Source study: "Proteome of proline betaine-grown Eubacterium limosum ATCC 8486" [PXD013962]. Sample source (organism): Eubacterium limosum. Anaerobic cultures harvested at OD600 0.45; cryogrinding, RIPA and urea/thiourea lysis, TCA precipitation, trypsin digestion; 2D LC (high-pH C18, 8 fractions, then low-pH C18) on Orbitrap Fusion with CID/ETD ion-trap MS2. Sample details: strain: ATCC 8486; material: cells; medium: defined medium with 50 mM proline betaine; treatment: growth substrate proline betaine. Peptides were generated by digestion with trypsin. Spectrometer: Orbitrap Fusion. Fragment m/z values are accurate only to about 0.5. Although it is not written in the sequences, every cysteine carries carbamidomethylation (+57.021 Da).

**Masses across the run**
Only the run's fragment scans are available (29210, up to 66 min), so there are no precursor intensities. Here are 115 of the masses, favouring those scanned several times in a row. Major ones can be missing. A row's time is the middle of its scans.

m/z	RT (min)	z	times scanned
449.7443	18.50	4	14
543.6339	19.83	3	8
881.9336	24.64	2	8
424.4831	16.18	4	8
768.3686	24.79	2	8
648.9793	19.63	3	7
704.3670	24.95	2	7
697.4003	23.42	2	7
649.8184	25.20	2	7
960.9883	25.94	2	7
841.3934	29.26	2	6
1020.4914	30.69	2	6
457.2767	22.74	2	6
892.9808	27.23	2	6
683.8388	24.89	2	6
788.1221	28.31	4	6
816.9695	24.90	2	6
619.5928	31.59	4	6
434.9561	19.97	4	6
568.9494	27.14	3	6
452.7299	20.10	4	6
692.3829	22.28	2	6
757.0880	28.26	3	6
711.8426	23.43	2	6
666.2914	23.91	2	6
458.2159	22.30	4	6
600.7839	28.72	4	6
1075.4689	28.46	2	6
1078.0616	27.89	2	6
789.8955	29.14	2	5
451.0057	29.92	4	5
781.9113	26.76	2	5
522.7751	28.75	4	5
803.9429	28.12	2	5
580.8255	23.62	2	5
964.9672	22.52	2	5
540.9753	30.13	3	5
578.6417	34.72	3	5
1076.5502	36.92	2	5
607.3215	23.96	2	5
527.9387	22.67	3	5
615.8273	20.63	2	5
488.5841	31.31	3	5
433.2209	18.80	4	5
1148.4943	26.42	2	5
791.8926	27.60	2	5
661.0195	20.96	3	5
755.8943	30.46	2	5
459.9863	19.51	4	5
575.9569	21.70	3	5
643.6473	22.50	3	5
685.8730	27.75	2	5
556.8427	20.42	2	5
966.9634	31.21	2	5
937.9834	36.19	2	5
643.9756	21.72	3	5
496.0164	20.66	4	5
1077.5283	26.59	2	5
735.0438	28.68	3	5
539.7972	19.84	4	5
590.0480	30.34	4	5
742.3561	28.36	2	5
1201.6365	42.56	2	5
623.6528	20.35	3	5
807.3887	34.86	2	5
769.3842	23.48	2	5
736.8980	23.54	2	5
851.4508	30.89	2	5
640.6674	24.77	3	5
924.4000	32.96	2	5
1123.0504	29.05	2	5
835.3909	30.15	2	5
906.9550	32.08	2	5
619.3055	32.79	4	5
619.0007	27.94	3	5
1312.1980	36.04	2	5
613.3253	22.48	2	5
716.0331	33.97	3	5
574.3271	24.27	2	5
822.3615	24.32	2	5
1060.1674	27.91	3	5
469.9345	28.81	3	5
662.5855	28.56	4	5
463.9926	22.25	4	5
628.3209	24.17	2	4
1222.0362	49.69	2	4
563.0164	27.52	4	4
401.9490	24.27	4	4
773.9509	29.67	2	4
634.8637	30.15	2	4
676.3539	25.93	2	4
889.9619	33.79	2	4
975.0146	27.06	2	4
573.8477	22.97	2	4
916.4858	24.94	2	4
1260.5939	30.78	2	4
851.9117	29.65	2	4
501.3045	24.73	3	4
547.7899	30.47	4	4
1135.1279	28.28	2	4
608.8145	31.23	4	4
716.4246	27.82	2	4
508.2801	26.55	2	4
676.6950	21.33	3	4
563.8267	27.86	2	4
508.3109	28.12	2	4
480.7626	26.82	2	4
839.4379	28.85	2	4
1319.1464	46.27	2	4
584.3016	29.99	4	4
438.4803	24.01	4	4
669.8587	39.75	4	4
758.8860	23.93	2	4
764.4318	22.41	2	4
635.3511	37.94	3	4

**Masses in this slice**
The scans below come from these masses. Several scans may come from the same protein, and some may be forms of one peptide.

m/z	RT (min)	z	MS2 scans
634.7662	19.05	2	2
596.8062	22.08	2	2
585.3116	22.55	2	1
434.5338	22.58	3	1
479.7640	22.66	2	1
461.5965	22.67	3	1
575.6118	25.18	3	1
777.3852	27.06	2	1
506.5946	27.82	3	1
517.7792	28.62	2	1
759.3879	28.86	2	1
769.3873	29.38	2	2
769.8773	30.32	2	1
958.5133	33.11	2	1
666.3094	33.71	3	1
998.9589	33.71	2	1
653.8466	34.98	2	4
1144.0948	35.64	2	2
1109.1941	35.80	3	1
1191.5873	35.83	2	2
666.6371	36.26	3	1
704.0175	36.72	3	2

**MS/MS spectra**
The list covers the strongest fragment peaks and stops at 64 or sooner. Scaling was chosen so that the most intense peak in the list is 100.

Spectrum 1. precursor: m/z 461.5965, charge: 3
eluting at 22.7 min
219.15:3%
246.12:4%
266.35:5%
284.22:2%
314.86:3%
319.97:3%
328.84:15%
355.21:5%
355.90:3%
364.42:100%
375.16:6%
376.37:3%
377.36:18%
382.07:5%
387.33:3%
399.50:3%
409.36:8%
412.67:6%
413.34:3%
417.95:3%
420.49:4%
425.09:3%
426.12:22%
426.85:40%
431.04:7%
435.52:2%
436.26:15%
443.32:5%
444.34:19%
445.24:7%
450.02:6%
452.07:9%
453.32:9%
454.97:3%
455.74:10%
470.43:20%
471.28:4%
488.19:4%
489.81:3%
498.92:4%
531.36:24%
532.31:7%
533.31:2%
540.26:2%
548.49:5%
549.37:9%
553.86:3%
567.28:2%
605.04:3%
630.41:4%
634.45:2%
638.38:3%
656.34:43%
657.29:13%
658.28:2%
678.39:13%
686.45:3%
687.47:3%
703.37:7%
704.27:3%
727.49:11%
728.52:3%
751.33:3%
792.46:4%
First choice: LREDAAPVSGVLR
ID confidence: secure, 99%
Labelled peaks: 328.84 (b6(2+)), 364.42 (y7(2+)), 377.36 (b7(2+)), 387.33 (y3), 426.85 (b8(2+)), 444.34 (y4), 445.24 (y4 isotope), 455.74 (p-18(3+)), 470.43 (b9(2+)), 531.36 (y5), 532.31 (y5 isotope), 630.41 (y6), 656.34 (b6), 657.29 (b6 isotope), 727.49 (y7), 728.52 (y7 isotope)

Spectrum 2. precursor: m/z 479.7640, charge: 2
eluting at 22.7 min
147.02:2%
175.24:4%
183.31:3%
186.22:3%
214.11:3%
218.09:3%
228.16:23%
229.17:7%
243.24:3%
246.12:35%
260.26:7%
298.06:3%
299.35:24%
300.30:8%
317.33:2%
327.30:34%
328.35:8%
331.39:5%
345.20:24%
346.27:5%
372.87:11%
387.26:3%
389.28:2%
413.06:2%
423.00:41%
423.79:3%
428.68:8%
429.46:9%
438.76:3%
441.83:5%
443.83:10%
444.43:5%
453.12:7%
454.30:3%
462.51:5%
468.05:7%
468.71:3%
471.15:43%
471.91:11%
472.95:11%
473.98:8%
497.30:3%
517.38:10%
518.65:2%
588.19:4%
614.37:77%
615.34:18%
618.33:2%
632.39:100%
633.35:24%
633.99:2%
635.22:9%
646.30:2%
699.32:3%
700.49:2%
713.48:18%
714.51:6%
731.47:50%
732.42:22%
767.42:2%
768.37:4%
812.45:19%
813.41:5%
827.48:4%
First choice: GGLVDDAAIK
ID confidence: secure, 99%
Labelled peaks: 228.16 (b3), 243.24 (y2-17), 260.26 (y2), 299.35 (a4), 327.30 (b4), 331.39 (y3), 423.00 (y8(2+)), 471.15 (p-18(2+)), 517.38 (y5), 632.39 (y6), 633.35 (y6 isotope), 699.32 (b8), 713.48 (y7-18), 731.47 (y7), 732.42 (y7 isotope), 812.45 (b9), 813.41 (b9 isotope), 827.48 (y8-17)

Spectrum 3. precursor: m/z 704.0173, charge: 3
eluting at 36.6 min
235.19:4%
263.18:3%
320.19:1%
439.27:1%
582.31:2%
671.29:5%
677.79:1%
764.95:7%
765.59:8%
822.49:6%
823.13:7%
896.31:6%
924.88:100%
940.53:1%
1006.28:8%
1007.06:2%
First choice: VYGFDPYLSIEHAWGLSR
ID confidence: probable, 90%
Labelled peaks: 235.19 (a2), 263.18 (b2), 320.19 (b3), 582.31 (b5), 764.95 (y13(2+)), 822.49 (y14(2+)), 896.31 (y15(2+)), 924.88 (b16(2+) or y16(2+)), 1006.28 (y17(2+))

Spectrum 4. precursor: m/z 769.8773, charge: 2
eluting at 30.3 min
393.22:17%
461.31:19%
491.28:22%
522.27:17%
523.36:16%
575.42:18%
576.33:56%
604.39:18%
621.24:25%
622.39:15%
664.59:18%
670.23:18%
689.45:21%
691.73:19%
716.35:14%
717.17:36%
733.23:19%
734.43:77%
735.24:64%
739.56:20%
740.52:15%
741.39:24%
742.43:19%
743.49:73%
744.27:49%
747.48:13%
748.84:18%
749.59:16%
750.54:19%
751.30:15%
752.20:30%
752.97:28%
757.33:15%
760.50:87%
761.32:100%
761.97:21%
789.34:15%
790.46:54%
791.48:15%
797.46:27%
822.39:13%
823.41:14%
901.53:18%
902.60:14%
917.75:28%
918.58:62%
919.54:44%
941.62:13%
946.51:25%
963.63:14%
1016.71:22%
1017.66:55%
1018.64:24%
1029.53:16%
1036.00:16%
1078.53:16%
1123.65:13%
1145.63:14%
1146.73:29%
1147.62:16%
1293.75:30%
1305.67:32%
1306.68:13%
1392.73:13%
First choice: MNFEVQTLN[Deamidated]NISK
ID confidence: probable, 95%
Labelled peaks: 393.22 (b3), 461.31 (y4), 522.27 (b4), 576.33 (y5), 604.39 (b5-17), 621.24 (b5), 689.45 (y6), 761.32 (p-18(2+)), 790.46 (y7), 791.48 (y7 isotope), 901.53 (y8-17), 918.58 (y8), 919.54 (y8 isotope), 946.51 (b8-17), 963.63 (b8), 1017.66 (y9), 1018.64 (y9 isotope), 1078.53 (b9), 1146.73 (y10), 1147.62 (y10 isotope), 1293.75 (y11), 1305.67 (b11), 1306.68 (b11 isotope), 1392.73 (b12)

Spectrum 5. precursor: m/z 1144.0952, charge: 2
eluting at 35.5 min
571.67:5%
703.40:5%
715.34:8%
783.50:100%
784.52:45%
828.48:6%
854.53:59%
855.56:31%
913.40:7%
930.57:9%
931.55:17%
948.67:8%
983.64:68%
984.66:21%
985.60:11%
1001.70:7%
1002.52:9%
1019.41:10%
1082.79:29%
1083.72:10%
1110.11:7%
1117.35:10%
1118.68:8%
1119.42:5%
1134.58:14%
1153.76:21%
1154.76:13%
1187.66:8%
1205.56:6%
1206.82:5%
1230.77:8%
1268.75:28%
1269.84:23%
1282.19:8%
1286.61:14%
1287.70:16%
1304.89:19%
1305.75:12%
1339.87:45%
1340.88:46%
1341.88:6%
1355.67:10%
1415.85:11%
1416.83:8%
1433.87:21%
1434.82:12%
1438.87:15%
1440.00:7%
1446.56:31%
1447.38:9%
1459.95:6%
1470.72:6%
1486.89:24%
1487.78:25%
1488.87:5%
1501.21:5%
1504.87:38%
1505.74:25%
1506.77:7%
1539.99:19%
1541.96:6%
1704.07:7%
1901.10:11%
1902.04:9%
First choice: LLDENYTVADAVEAPDAILVR
ID confidence: secure, 99%
Labelled peaks: 571.67 (y5), 783.50 (y7), 784.52 (y7 isotope), 854.53 (y8), 855.56 (y8 isotope), 930.57 (b8-18), 931.55 (b8-17), 948.67 (b8), 983.64 (y9), 984.66 (y9 isotope), 1001.70 (b9-18), 1002.52 (b9-17), 1019.41 (b9), 1082.79 (y10), 1083.72 (y10 isotope), 1134.58 (b10), 1153.76 (y11), 1154.76 (y11 isotope), 1187.66 (b11-18), 1205.56 (b11), 1268.75 (y12), 1269.84 (y12 isotope), 1286.61 (b12-18), 1287.70 (b12-17), 1304.89 (b12), 1305.75 (b12 isotope), 1339.87 (y13), 1340.88 (y13 isotope), 1415.85 (b13-18), 1433.87 (b13), 1434.82 (b13 isotope), 1438.87 (y14), 1440.00 (y14 isotope), 1486.89 (b14-18), 1487.78 (b14-17), 1488.87 (b14-17 isotope), 1504.87 (b14), 1505.74 (b14 isotope), 1539.99 (y15), 1901.10 (b18), 1902.04 (b18 isotope)

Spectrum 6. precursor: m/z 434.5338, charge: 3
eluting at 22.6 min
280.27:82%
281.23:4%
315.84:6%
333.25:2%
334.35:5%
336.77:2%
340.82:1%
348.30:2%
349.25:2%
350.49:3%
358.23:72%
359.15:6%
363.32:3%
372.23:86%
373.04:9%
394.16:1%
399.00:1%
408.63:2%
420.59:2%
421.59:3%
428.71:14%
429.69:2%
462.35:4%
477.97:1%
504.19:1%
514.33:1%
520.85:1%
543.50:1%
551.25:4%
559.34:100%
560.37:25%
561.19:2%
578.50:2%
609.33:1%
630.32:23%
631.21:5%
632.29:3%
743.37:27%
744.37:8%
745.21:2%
First choice: MHDMDIPESVK
ID confidence: secure, 99%
Labelled peaks: 280.27 (y5(2+)), 315.84 (b5(2+)), 333.25 (y3), 336.77 (y6(2+)), 372.23 (b6(2+)), 428.71 (p-18(3+)), 462.35 (y4), 559.34 (y5), 560.37 (y5 isotope), 630.32 (b5), 631.21 (b5 isotope), 743.37 (b6), 744.37 (b6 isotope)

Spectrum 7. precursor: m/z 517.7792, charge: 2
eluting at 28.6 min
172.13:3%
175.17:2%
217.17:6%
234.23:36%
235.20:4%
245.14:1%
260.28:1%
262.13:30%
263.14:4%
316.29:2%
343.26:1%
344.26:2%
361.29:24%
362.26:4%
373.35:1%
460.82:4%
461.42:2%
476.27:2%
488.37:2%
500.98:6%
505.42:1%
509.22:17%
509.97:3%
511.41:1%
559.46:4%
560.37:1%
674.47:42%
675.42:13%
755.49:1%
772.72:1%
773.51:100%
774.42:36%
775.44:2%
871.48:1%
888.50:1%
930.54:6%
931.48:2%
First choice: NFVDADILK
ID confidence: secure, 99%
Labelled peaks: 234.23 (a2), 245.14 (b2-17), 260.28 (y2), 262.13 (b2), 343.26 (b3-18), 344.26 (b3-17), 361.29 (b3), 362.26 (b3 isotope), 373.35 (y3), 460.82 (y8(2+)), 476.27 (b4), 488.37 (y4), 559.46 (y5), 560.37 (y5 isotope), 674.47 (y6), 675.42 (y6 isotope), 755.49 (y7-18), 773.51 (y7), 774.42 (y7 isotope), 775.44 (b7), 871.48 (b8-17), 888.50 (b8)

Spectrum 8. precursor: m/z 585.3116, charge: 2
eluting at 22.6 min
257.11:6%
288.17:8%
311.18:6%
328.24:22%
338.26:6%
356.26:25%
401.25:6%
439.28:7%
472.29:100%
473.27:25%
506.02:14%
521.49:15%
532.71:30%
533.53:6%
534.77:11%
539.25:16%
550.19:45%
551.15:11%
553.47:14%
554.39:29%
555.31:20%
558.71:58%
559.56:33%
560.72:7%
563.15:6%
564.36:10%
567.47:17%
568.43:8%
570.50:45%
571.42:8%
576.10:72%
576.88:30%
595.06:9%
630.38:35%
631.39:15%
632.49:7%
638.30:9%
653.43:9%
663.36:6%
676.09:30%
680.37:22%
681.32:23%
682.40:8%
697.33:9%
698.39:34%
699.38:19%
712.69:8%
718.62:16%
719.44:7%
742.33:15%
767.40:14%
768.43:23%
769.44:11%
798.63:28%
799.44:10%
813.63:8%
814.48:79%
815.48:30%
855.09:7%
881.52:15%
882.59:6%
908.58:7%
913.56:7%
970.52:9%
First choice: AGAGVN[Deamidated]NIPIDK
ID confidence: favoured, 80%
Not ruled out: AGAGVNN[Deamidated]IPIDK - outside chance, 20%
The peaks do not settle the modification site.
Labelled peaks (best match): 257.11 (b4), 328.24 (a5), 338.26 (b5-18), 356.26 (b5), 472.29 (y4), 473.27 (y4 isotope), 521.49 (y10(2+)), 550.19 (y11(2+)), 576.10 (p-18(2+)), 680.37 (b8-18), 681.32 (b8-17), 698.39 (b8), 767.40 (a9), 814.48 (y7), 815.48 (y7 isotope), 908.58 (b10), 913.56 (y8), 970.52 (y9)

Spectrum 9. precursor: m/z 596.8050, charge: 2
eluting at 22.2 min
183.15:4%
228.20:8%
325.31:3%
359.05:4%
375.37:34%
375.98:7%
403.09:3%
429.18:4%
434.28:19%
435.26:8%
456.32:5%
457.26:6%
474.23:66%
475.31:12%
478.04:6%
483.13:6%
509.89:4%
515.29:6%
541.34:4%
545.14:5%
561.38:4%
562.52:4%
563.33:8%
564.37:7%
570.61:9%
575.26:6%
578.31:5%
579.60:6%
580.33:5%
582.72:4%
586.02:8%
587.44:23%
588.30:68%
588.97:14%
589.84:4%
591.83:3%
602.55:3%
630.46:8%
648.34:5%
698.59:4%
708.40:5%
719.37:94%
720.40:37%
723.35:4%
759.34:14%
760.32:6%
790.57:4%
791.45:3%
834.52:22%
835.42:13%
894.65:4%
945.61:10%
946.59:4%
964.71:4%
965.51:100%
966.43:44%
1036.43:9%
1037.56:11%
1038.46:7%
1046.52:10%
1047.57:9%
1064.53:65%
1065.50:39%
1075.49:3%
First choice: KVMDGVEWTK
ID confidence: secure, 99%
Labelled peaks: 228.20 (b2), 434.28 (y3), 456.32 (b4-18), 457.26 (b4-17), 474.23 (b4), 475.31 (b4 isotope), 563.33 (y4), 588.30 (p-18(2+)), 630.46 (b6), 719.37 (y6), 720.40 (y6 isotope), 759.34 (b7), 760.32 (b7 isotope), 834.52 (y7), 835.42 (y7 isotope), 945.61 (b8), 946.59 (b8 isotope), 965.51 (y8), 966.43 (y8 isotope), 1046.52 (b9), 1064.53 (y9), 1065.50 (y9 isotope)

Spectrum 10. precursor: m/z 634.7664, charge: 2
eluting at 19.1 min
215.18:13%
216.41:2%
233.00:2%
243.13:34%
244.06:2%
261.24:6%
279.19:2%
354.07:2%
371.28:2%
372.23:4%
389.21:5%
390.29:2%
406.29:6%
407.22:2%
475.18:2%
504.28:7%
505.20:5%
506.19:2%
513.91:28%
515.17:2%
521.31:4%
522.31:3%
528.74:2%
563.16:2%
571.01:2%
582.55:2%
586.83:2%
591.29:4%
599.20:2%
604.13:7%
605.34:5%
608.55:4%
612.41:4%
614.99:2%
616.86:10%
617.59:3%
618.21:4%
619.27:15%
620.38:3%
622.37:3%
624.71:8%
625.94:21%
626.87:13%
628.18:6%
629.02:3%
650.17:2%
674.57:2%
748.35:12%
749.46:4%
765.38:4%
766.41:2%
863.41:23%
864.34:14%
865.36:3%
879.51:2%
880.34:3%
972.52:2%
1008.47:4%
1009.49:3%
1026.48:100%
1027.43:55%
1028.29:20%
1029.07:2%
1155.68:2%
First choice: LEYDEDDQGGK
ID confidence: secure, 99%
Labelled peaks: 215.18 (a2), 243.13 (b2), 261.24 (y3), 372.23 (y4-17), 389.21 (y4), 406.29 (b3), 407.22 (b3 isotope), 504.28 (y5), 513.91 (y9(2+)), 521.31 (b4), 619.27 (y6), 620.38 (y6 isotope), 622.37 (a5), 625.94 (p-18(2+)), 650.17 (b5), 748.35 (y7), 749.46 (y7 isotope), 765.38 (b6), 766.41 (b6 isotope), 863.41 (y8), 864.34 (y8 isotope), 880.34 (b7), 1026.48 (y9), 1027.43 (y9 isotope)

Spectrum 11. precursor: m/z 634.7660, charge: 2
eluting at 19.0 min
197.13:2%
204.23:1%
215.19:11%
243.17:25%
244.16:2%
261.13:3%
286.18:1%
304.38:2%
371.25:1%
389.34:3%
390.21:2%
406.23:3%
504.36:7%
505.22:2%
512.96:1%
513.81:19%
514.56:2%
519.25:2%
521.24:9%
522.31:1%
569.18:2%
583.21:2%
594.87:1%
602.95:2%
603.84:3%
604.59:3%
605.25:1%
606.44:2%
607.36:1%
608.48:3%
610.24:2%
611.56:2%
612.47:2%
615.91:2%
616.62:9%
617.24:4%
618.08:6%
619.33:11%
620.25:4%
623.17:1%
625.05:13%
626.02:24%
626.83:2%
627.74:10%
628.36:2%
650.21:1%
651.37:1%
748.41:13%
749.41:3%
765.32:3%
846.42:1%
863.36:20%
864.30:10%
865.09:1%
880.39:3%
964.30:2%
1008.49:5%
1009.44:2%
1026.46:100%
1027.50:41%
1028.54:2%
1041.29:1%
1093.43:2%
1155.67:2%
The same precursor as scan 10 and at about the same time. The peaks in common include scan 10's y3, y4, y5, y6, y7, y8, y9 and y9(2+).
First choice: LEYDEDDQGGK
ID confidence: secure, 99%
Labelled peaks: 204.23 (y2), 215.19 (a2), 243.17 (b2), 261.13 (y3), 389.34 (y4), 406.23 (b3), 504.36 (y5), 505.22 (y5 isotope), 513.81 (y9(2+)), 521.24 (b4), 522.31 (b4 isotope), 619.33 (y6), 620.25 (y6 isotope), 626.02 (p-18(2+)), 748.41 (y7), 749.41 (y7 isotope), 765.32 (b6), 863.36 (y8), 864.30 (y8 isotope), 880.39 (b7), 1026.46 (y9), 1027.50 (y9 isotope)

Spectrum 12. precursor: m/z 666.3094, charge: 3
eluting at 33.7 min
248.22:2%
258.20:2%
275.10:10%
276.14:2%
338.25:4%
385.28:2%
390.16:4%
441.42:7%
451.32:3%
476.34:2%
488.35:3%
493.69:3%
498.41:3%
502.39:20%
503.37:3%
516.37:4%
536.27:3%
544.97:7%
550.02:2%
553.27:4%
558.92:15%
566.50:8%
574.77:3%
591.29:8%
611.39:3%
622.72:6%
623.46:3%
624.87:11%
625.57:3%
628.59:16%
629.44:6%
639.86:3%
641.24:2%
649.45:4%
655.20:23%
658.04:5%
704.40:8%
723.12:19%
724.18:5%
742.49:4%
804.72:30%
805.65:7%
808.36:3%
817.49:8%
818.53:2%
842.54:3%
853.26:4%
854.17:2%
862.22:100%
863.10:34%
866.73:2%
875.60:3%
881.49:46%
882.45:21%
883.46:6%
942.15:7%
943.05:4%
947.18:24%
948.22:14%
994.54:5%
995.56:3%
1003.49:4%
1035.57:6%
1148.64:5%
First choice: NCDYISLHIPFMEETK
ID confidence: secure, 99%
Labelled peaks: 248.22 (y2), 275.10 (b2), 390.16 (b3), 502.39 (b8(2+)), 553.27 (b4), 558.92 (b9(2+)), 566.50 (y9(2+)), 628.59 (y15(3+)), 723.12 (y12(2+)), 804.72 (y13(2+)), 862.22 (y14(2+)), 875.60 (b14(2+)), 881.49 (y7), 882.45 (y7 isotope), 942.15 (y15(2+)), 994.54 (y8), 995.56 (y8 isotope), 1003.49 (b8)

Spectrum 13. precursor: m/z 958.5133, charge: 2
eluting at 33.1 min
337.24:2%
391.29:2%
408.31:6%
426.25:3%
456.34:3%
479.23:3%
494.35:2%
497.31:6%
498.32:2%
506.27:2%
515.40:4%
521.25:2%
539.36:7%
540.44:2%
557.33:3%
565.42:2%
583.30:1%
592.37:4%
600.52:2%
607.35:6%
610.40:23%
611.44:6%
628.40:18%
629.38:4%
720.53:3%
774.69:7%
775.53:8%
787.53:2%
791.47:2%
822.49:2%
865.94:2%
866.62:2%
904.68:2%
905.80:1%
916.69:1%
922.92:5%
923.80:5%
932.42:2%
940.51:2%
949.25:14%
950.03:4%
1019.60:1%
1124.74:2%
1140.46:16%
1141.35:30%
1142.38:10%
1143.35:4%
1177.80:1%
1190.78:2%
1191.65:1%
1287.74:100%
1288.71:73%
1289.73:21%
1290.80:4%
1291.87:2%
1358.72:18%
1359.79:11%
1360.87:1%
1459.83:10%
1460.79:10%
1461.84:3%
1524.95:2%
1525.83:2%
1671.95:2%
First choice: unknown

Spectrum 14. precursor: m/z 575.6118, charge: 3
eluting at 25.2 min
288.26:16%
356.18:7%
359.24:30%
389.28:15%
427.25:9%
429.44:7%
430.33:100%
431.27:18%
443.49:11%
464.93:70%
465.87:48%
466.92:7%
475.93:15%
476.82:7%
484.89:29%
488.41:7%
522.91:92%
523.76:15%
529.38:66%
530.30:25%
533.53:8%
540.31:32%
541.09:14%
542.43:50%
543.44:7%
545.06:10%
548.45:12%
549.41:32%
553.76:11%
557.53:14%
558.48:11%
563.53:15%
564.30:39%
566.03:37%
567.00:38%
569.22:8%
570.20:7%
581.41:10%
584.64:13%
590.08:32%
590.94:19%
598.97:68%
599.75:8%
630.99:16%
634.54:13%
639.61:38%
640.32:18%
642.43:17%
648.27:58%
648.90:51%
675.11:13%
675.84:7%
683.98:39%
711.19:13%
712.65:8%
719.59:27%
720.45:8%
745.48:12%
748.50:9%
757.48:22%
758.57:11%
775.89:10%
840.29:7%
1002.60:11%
First choice: AEHSDGNEQDLVAALR
ID confidence: secure, 99%
Labelled peaks: 288.26 (y2), 356.18 (b7(2+)), 359.24 (y3), 430.33 (y4), 431.27 (y4 isotope), 443.49 (y8(2+)), 475.93 (b9-18(2+)), 484.89 (b9(2+)), 529.38 (y5), 530.30 (y5 isotope), 540.31 (b5), 542.43 (b10(2+)), 569.22 (a6), 598.97 (b11(2+)), 642.43 (y6), 648.27 (b12(2+)), 683.98 (b13(2+)), 719.59 (b14(2+)), 757.48 (y7), 758.57 (y7 isotope), 775.89 (b15(2+)), 840.29 (b8)

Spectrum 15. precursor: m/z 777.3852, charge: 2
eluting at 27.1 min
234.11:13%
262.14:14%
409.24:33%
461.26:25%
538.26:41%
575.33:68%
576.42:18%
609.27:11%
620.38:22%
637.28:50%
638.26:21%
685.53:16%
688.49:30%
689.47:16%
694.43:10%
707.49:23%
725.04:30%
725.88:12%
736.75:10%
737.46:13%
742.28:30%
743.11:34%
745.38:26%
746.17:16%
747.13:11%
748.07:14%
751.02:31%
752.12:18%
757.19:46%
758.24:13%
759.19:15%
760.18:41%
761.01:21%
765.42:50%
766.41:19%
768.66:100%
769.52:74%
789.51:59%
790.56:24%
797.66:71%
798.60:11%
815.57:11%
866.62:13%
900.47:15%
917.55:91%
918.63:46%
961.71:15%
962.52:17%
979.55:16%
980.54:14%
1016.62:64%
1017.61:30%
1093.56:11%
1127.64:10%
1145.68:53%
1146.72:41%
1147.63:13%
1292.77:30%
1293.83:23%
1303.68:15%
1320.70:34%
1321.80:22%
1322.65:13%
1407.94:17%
Against scan 4, the neutral mass is about 15.02 Da heavier. Shared peaks include that scan's y4. Moved by the same mass: that scan's b9 to 1093.56, b11 to 1320.70.
First choice: M[Oxidation]NFEVQTLNNISK
ID confidence: secure, 99%
Labelled peaks: 234.11 (a2 or y2), 262.14 (b2), 409.24 (b3), 461.26 (y4), 538.26 (b4), 575.33 (y5), 576.42 (y5 isotope), 609.27 (a5), 620.38 (b5-17), 637.28 (b5), 638.26 (b5 isotope), 688.49 (y6), 689.47 (y6 isotope), 765.42 (b6), 766.41 (b6 isotope), 768.66 (p-18(2+)), 789.51 (y7), 790.56 (y7 isotope), 917.55 (y8), 918.63 (y8 isotope), 962.52 (b8-17), 979.55 (b8), 1016.62 (y9), 1017.61 (y9 isotope), 1093.56 (b9), 1127.64 (y10-18), 1145.68 (y10), 1146.72 (y10 isotope), 1292.77 (y11), 1293.83 (y11 isotope), 1303.68 (b11-17), 1320.70 (b11), 1321.80 (b11 isotope)

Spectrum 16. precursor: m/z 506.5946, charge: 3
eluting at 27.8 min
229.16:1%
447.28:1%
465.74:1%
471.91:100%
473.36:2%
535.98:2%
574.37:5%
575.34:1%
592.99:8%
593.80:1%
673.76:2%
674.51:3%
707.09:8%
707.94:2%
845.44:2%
First choice: TLLDETGDVGAAVEK
ID confidence: probable, 90%
Labelled peaks: 574.37 (y6), 575.34 (y6 isotope)

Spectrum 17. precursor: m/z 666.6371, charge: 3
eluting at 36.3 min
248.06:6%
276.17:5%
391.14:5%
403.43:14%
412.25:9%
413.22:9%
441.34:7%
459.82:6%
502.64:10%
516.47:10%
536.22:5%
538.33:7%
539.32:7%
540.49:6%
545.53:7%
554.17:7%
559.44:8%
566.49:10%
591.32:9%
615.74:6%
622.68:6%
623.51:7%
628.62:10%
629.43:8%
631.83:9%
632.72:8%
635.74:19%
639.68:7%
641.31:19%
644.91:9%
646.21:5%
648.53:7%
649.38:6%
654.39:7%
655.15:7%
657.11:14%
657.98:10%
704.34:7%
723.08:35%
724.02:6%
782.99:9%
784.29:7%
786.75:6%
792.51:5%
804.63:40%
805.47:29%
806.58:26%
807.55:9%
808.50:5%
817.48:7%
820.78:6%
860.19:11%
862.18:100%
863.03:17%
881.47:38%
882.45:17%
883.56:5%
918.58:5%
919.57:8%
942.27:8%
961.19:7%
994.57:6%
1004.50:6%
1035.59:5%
Compared with scan 12, this peptide measures about 0.98 Da heavier. The peaks in common include scan 12's y7, y8, y9(2+), y12(2+), y13(2+), y14(2+), y15(2+) and y15(3+).
First choice: N[Deamidated]CDYISLHIPFMEETK
ID confidence: secure, 98%
Labelled peaks: 276.17 (b2), 391.14 (b3), 441.34 (y7(2+)), 502.64 (b8(2+)), 536.22 (b4-18), 554.17 (b4), 559.44 (b9(2+)), 566.49 (y9(2+)), 628.62 (y15(3+)), 723.08 (y12(2+)), 784.29 (y6), 804.63 (y13(2+)), 862.18 (y14(2+)), 881.47 (y7), 882.45 (y7 isotope), 942.27 (y15(2+)), 994.57 (y8), 1004.50 (b8)

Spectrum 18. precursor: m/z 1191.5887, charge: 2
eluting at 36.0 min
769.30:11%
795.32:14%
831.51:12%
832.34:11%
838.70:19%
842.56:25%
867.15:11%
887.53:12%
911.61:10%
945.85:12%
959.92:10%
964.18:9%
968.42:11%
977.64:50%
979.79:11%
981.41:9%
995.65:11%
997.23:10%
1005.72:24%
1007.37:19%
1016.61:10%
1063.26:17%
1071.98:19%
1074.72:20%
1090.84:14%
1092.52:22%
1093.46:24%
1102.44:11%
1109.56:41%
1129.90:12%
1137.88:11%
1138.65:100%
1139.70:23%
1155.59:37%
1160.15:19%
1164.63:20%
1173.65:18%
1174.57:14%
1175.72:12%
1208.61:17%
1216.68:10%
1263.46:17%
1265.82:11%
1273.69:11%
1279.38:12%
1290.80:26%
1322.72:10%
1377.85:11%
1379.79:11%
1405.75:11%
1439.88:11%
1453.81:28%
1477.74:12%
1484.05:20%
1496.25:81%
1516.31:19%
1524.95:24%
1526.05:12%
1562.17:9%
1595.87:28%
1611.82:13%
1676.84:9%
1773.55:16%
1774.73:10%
First choice: TALEDGTVAAYVVDFPNEETLK
ID confidence: probable, 90%
Labelled peaks: 911.61 (b10-18), 977.64 (y8), 1092.52 (y9 or b11), 1173.65 (b12-18 or y10-18), 1290.80 (y11 or b13), 1405.75 (b14), 1453.81 (y12), 1524.95 (y13), 1526.05 (y13 isotope), 1595.87 (y14)

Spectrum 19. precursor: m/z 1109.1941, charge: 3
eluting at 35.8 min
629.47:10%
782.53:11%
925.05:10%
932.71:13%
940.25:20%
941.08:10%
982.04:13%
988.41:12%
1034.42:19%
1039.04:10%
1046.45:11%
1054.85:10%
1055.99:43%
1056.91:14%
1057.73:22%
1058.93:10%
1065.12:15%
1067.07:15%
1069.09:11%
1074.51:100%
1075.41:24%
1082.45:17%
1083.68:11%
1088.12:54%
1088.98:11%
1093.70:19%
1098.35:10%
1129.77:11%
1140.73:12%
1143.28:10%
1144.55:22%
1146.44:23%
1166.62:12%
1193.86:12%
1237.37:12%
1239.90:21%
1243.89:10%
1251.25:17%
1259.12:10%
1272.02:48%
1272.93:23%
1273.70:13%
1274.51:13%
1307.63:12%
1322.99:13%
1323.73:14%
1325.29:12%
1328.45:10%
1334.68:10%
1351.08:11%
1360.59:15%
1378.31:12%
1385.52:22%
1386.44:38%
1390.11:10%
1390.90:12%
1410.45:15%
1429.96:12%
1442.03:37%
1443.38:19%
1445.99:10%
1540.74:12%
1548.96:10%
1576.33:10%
First choice: MPNVINIPHLGASTPESEEN[Deamidated]CAVM[Oxidation]AVEELR as its M+1 isotope
ID confidence: uncertain, 50%
Not ruled out: anything else - uncertain, 50%
Labelled peaks: 629.47 (b12(2+)), 782.53 (b7), 1034.42 (y18(2+)), 1098.35 (y20(2+)), 1129.77 (b10), 1272.02 (y23(2+)), 1385.52 (y25(2+)), 1390.11 (b26(2+)), 1442.03 (y26(2+)), 1548.96 (y28(2+))

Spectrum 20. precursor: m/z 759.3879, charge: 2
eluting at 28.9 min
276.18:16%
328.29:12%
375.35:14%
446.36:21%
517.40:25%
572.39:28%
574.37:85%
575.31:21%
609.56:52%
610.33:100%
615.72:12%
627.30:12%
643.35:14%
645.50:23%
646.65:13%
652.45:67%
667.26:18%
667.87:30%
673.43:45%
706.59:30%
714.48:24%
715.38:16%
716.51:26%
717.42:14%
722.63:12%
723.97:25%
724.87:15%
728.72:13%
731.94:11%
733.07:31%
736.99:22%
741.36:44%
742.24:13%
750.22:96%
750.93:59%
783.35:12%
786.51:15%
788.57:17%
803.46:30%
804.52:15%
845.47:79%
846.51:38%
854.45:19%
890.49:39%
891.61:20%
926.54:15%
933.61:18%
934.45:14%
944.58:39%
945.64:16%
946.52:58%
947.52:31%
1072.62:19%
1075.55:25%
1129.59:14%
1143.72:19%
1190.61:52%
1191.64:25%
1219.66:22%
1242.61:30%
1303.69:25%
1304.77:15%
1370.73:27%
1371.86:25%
First choice: TLLDETGDVGAAVEK
ID confidence: secure, 99%
Labelled peaks: 276.18 (y2), 328.29 (b3), 375.35 (y3), 446.36 (y4), 517.40 (y5), 572.39 (b5), 574.37 (y6), 575.31 (y6 isotope), 652.45 (y13(2+)), 673.43 (y7 or b6), 750.22 (p-18(2+)), 788.57 (y8), 845.47 (y9), 846.51 (y9 isotope), 926.54 (b9-18), 944.58 (b9), 945.64 (b9 isotope), 946.52 (y10), 947.52 (y10 isotope), 1072.62 (b11), 1075.55 (y11), 1143.72 (b12), 1190.61 (y12), 1191.64 (y12 isotope), 1242.61 (b13), 1303.69 (y13), 1304.77 (y13 isotope)

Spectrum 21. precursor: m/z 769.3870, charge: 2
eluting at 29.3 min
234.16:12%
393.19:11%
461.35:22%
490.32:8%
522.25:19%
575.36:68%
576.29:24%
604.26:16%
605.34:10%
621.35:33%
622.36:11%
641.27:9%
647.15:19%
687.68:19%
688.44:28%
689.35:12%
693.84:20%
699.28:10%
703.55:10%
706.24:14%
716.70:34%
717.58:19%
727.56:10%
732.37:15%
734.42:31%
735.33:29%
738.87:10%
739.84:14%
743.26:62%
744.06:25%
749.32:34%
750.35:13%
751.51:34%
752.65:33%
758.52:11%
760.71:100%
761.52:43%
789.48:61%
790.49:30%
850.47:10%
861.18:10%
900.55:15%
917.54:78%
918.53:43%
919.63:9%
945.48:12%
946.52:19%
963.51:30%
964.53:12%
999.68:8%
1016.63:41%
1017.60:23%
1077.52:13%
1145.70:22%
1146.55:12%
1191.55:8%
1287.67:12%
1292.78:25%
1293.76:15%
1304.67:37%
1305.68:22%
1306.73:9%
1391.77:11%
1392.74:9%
Relative to scan 4, the neutral mass is about 0.98 Da lighter. Recurring here: that scan's b3, b4, b5, b8 and y4.
First choice: MNFEVQTLNNISK
ID confidence: secure, 99%
Labelled peaks: 234.16 (y2), 393.19 (b3), 461.35 (y4), 522.25 (b4), 575.36 (y5), 576.29 (y5 isotope), 604.26 (b5-17), 621.35 (b5), 622.36 (b5 isotope), 647.15 (y11(2+)), 688.44 (y6), 689.35 (y6 isotope), 732.37 (b6-17), 749.32 (b6), 750.35 (b6 isotope), 760.71 (p-18(2+)), 789.48 (y7), 790.49 (y7 isotope), 850.47 (b7), 900.55 (y8-17), 917.54 (y8), 918.53 (y8 isotope), 945.48 (b8-18), 946.52 (b8-17), 963.51 (b8), 964.53 (b8 isotope), 999.68 (y9-17), 1016.63 (y9), 1017.60 (y9 isotope), 1077.52 (b9), 1145.70 (y10), 1146.55 (y10 isotope), 1191.55 (b10), 1287.67 (b11-17), 1292.78 (y11), 1293.76 (y11 isotope), 1304.67 (b11), 1305.68 (b11 isotope), 1391.77 (b12), 1392.74 (b12 isotope)

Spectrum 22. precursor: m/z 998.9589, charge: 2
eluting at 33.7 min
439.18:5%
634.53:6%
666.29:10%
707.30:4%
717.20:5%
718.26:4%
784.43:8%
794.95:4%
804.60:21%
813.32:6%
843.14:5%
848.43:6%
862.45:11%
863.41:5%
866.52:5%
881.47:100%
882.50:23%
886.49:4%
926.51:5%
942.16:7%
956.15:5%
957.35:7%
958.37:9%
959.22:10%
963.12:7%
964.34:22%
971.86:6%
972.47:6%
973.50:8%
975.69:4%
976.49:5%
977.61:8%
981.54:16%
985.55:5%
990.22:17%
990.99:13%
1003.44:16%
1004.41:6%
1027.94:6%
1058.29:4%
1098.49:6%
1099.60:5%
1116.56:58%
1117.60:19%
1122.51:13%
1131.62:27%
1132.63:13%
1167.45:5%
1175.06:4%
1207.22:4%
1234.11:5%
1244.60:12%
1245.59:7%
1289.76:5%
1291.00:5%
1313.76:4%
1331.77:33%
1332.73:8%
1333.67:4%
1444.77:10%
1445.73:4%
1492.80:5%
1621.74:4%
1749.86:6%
Same neutral mass as scan 12, at another charge and at about the same time. Shared peaks include scan 12's b8, y7, y13(2+) and y15(2+).
First choice: NCDYISLHIPFMEETK
ID confidence: secure, 99%
Labelled peaks: 666.29 (b5), 784.43 (y6), 804.60 (y13(2+)), 848.43 (b7-18), 881.47 (y7), 882.50 (y7 isotope), 942.16 (y15(2+)), 976.49 (y8-18), 985.55 (b8-18), 990.22 (p-18(2+)), 1003.44 (b8), 1004.41 (b8 isotope), 1098.49 (b9-18), 1116.56 (b9), 1117.60 (b9 isotope), 1131.62 (y9), 1132.63 (y9 isotope), 1244.60 (y10), 1245.59 (y10 isotope), 1313.76 (y11-18), 1331.77 (y11), 1444.77 (y12), 1445.73 (y12 isotope), 1749.86 (b14)

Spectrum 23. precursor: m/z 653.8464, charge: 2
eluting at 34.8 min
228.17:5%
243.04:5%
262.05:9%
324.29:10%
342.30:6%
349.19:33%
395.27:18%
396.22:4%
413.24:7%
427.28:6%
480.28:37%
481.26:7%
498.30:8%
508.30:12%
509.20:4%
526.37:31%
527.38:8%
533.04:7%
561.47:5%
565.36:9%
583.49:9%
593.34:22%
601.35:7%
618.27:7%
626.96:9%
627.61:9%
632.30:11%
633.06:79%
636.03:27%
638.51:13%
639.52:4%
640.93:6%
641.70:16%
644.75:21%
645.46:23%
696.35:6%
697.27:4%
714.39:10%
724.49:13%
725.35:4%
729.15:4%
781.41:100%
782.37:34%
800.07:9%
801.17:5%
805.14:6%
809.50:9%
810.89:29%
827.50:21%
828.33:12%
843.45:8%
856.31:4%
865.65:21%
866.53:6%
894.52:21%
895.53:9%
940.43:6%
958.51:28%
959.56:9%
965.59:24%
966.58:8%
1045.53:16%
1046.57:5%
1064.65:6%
First choice: ELVALGMLMSSR
ID confidence: secure, 99%
Labelled peaks: 243.04 (b2), 262.05 (y2), 324.29 (b3-18), 342.30 (b3), 349.19 (y3), 395.27 (b4-18), 413.24 (b4), 480.28 (y4), 481.26 (y4 isotope), 498.30 (a5), 508.30 (b5-18), 509.20 (b5-18 isotope), 526.37 (b5), 527.38 (b5 isotope), 533.04 (y10(2+)), 565.36 (b6-18), 583.49 (b6), 593.34 (y5), 644.75 (p-18(2+)), 696.35 (b7-18), 714.39 (b7), 724.49 (y6), 725.35 (y6 isotope), 781.41 (y7), 782.37 (y7 isotope), 809.50 (b8-18), 827.50 (b8), 828.33 (b8 isotope), 894.52 (y8), 895.53 (y8 isotope), 958.51 (b9), 959.56 (b9 isotope), 965.59 (y9), 966.58 (y9 isotope), 1045.53 (b10), 1064.65 (y10)

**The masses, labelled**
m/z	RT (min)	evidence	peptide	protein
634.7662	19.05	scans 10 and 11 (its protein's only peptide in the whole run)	LEYDEDDQGGK	GIY-YIG nuclease family protein (A0ABT5UN80) (rests on one peptide)
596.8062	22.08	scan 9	KVMDGVEWTK	D-3-phosphoglycerate dehydrogenase (A0AAC9W1P4)
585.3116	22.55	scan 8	AGAGVN[Deamidated]NIPIDK (site uncertain)	D-3-phosphoglycerate dehydrogenase (A0AAC9W1P4)
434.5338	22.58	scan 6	MHDMDIPESVK	D-3-phosphoglycerate dehydrogenase (A0AAC9W1P4)
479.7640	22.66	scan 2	GGLVDDAAIK	D-3-phosphoglycerate dehydrogenase (A0AAC9W1P4)
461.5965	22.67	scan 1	LREDAAPVSGVLR	N-acetyltransferase (A0AAC9QUP2)
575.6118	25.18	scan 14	AEHSDGNEQDLVAALR	N-acetyltransferase (A0AAC9QUP2)
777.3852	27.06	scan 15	M[Oxidation]NFEVQTLNNISK	D-3-phosphoglycerate dehydrogenase (A0AAC9W1P4)
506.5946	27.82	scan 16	TLLDETGDVGAAVEK	D-3-phosphoglycerate dehydrogenase (A0AAC9W1P4)
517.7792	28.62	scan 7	NFVDADILK	D-3-phosphoglycerate dehydrogenase (A0AAC9W1P4)
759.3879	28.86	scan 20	TLLDETGDVGAAVEK	D-3-phosphoglycerate dehydrogenase (A0AAC9W1P4)
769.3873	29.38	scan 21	MNFEVQTLNNISK	D-3-phosphoglycerate dehydrogenase (A0AAC9W1P4)
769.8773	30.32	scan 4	MNFEVQTLN[Deamidated]NISK	D-3-phosphoglycerate dehydrogenase (A0AAC9W1P4)
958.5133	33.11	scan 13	no label	-
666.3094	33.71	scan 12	NCDYISLHIPFMEETK	D-3-phosphoglycerate dehydrogenase (A0AAC9W1P4)
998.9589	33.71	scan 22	NCDYISLHIPFMEETK	D-3-phosphoglycerate dehydrogenase (A0AAC9W1P4)
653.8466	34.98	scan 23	ELVALGMLMSSR	D-3-phosphoglycerate dehydrogenase (A0AAC9W1P4)
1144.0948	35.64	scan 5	LLDENYTVADAVEAPDAILVR	D-3-phosphoglycerate dehydrogenase (A0AAC9W1P4)
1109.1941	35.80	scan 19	MPNVINIPHLGASTPESEEN[Deamidated]CAVM[Oxidation]AVEELR as its M+1 isotope (uncertain)	D-3-phosphoglycerate dehydrogenase (A0AAC9W1P4), if the peptide is right
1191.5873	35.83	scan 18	TALEDGTVAAYVVDFPNEETLK	D-3-phosphoglycerate dehydrogenase (A0AAC9W1P4)
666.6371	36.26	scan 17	N[Deamidated]CDYISLHIPFMEETK	D-3-phosphoglycerate dehydrogenase (A0AAC9W1P4)
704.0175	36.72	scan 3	VYGFDPYLSIEHAWGLSR	D-3-phosphoglycerate dehydrogenase (A0AAC9W1P4)

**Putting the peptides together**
- Scans 1 and 14: 2 peptides of N-acetyltransferase (B2M23_11035, A0AAC9QUP2). These scans cover residues 25-40 and 150-162 of its 169 residues.
- Scans 2, 3, 4, 5, 6, 7, 8, 9, 12, 15, 16, 17, 18, 20, 21, 22 and 23: 12 peptides of D-3-phosphoglycerate dehydrogenase (B2M23_00270, A0AAC9W1P4). These scans cover residues 1-13, 18-38, 42-52, 57-68, 89-125, 163-180, 194-218 and 232-263 of its 389 residues. Scan 19 may belong here too.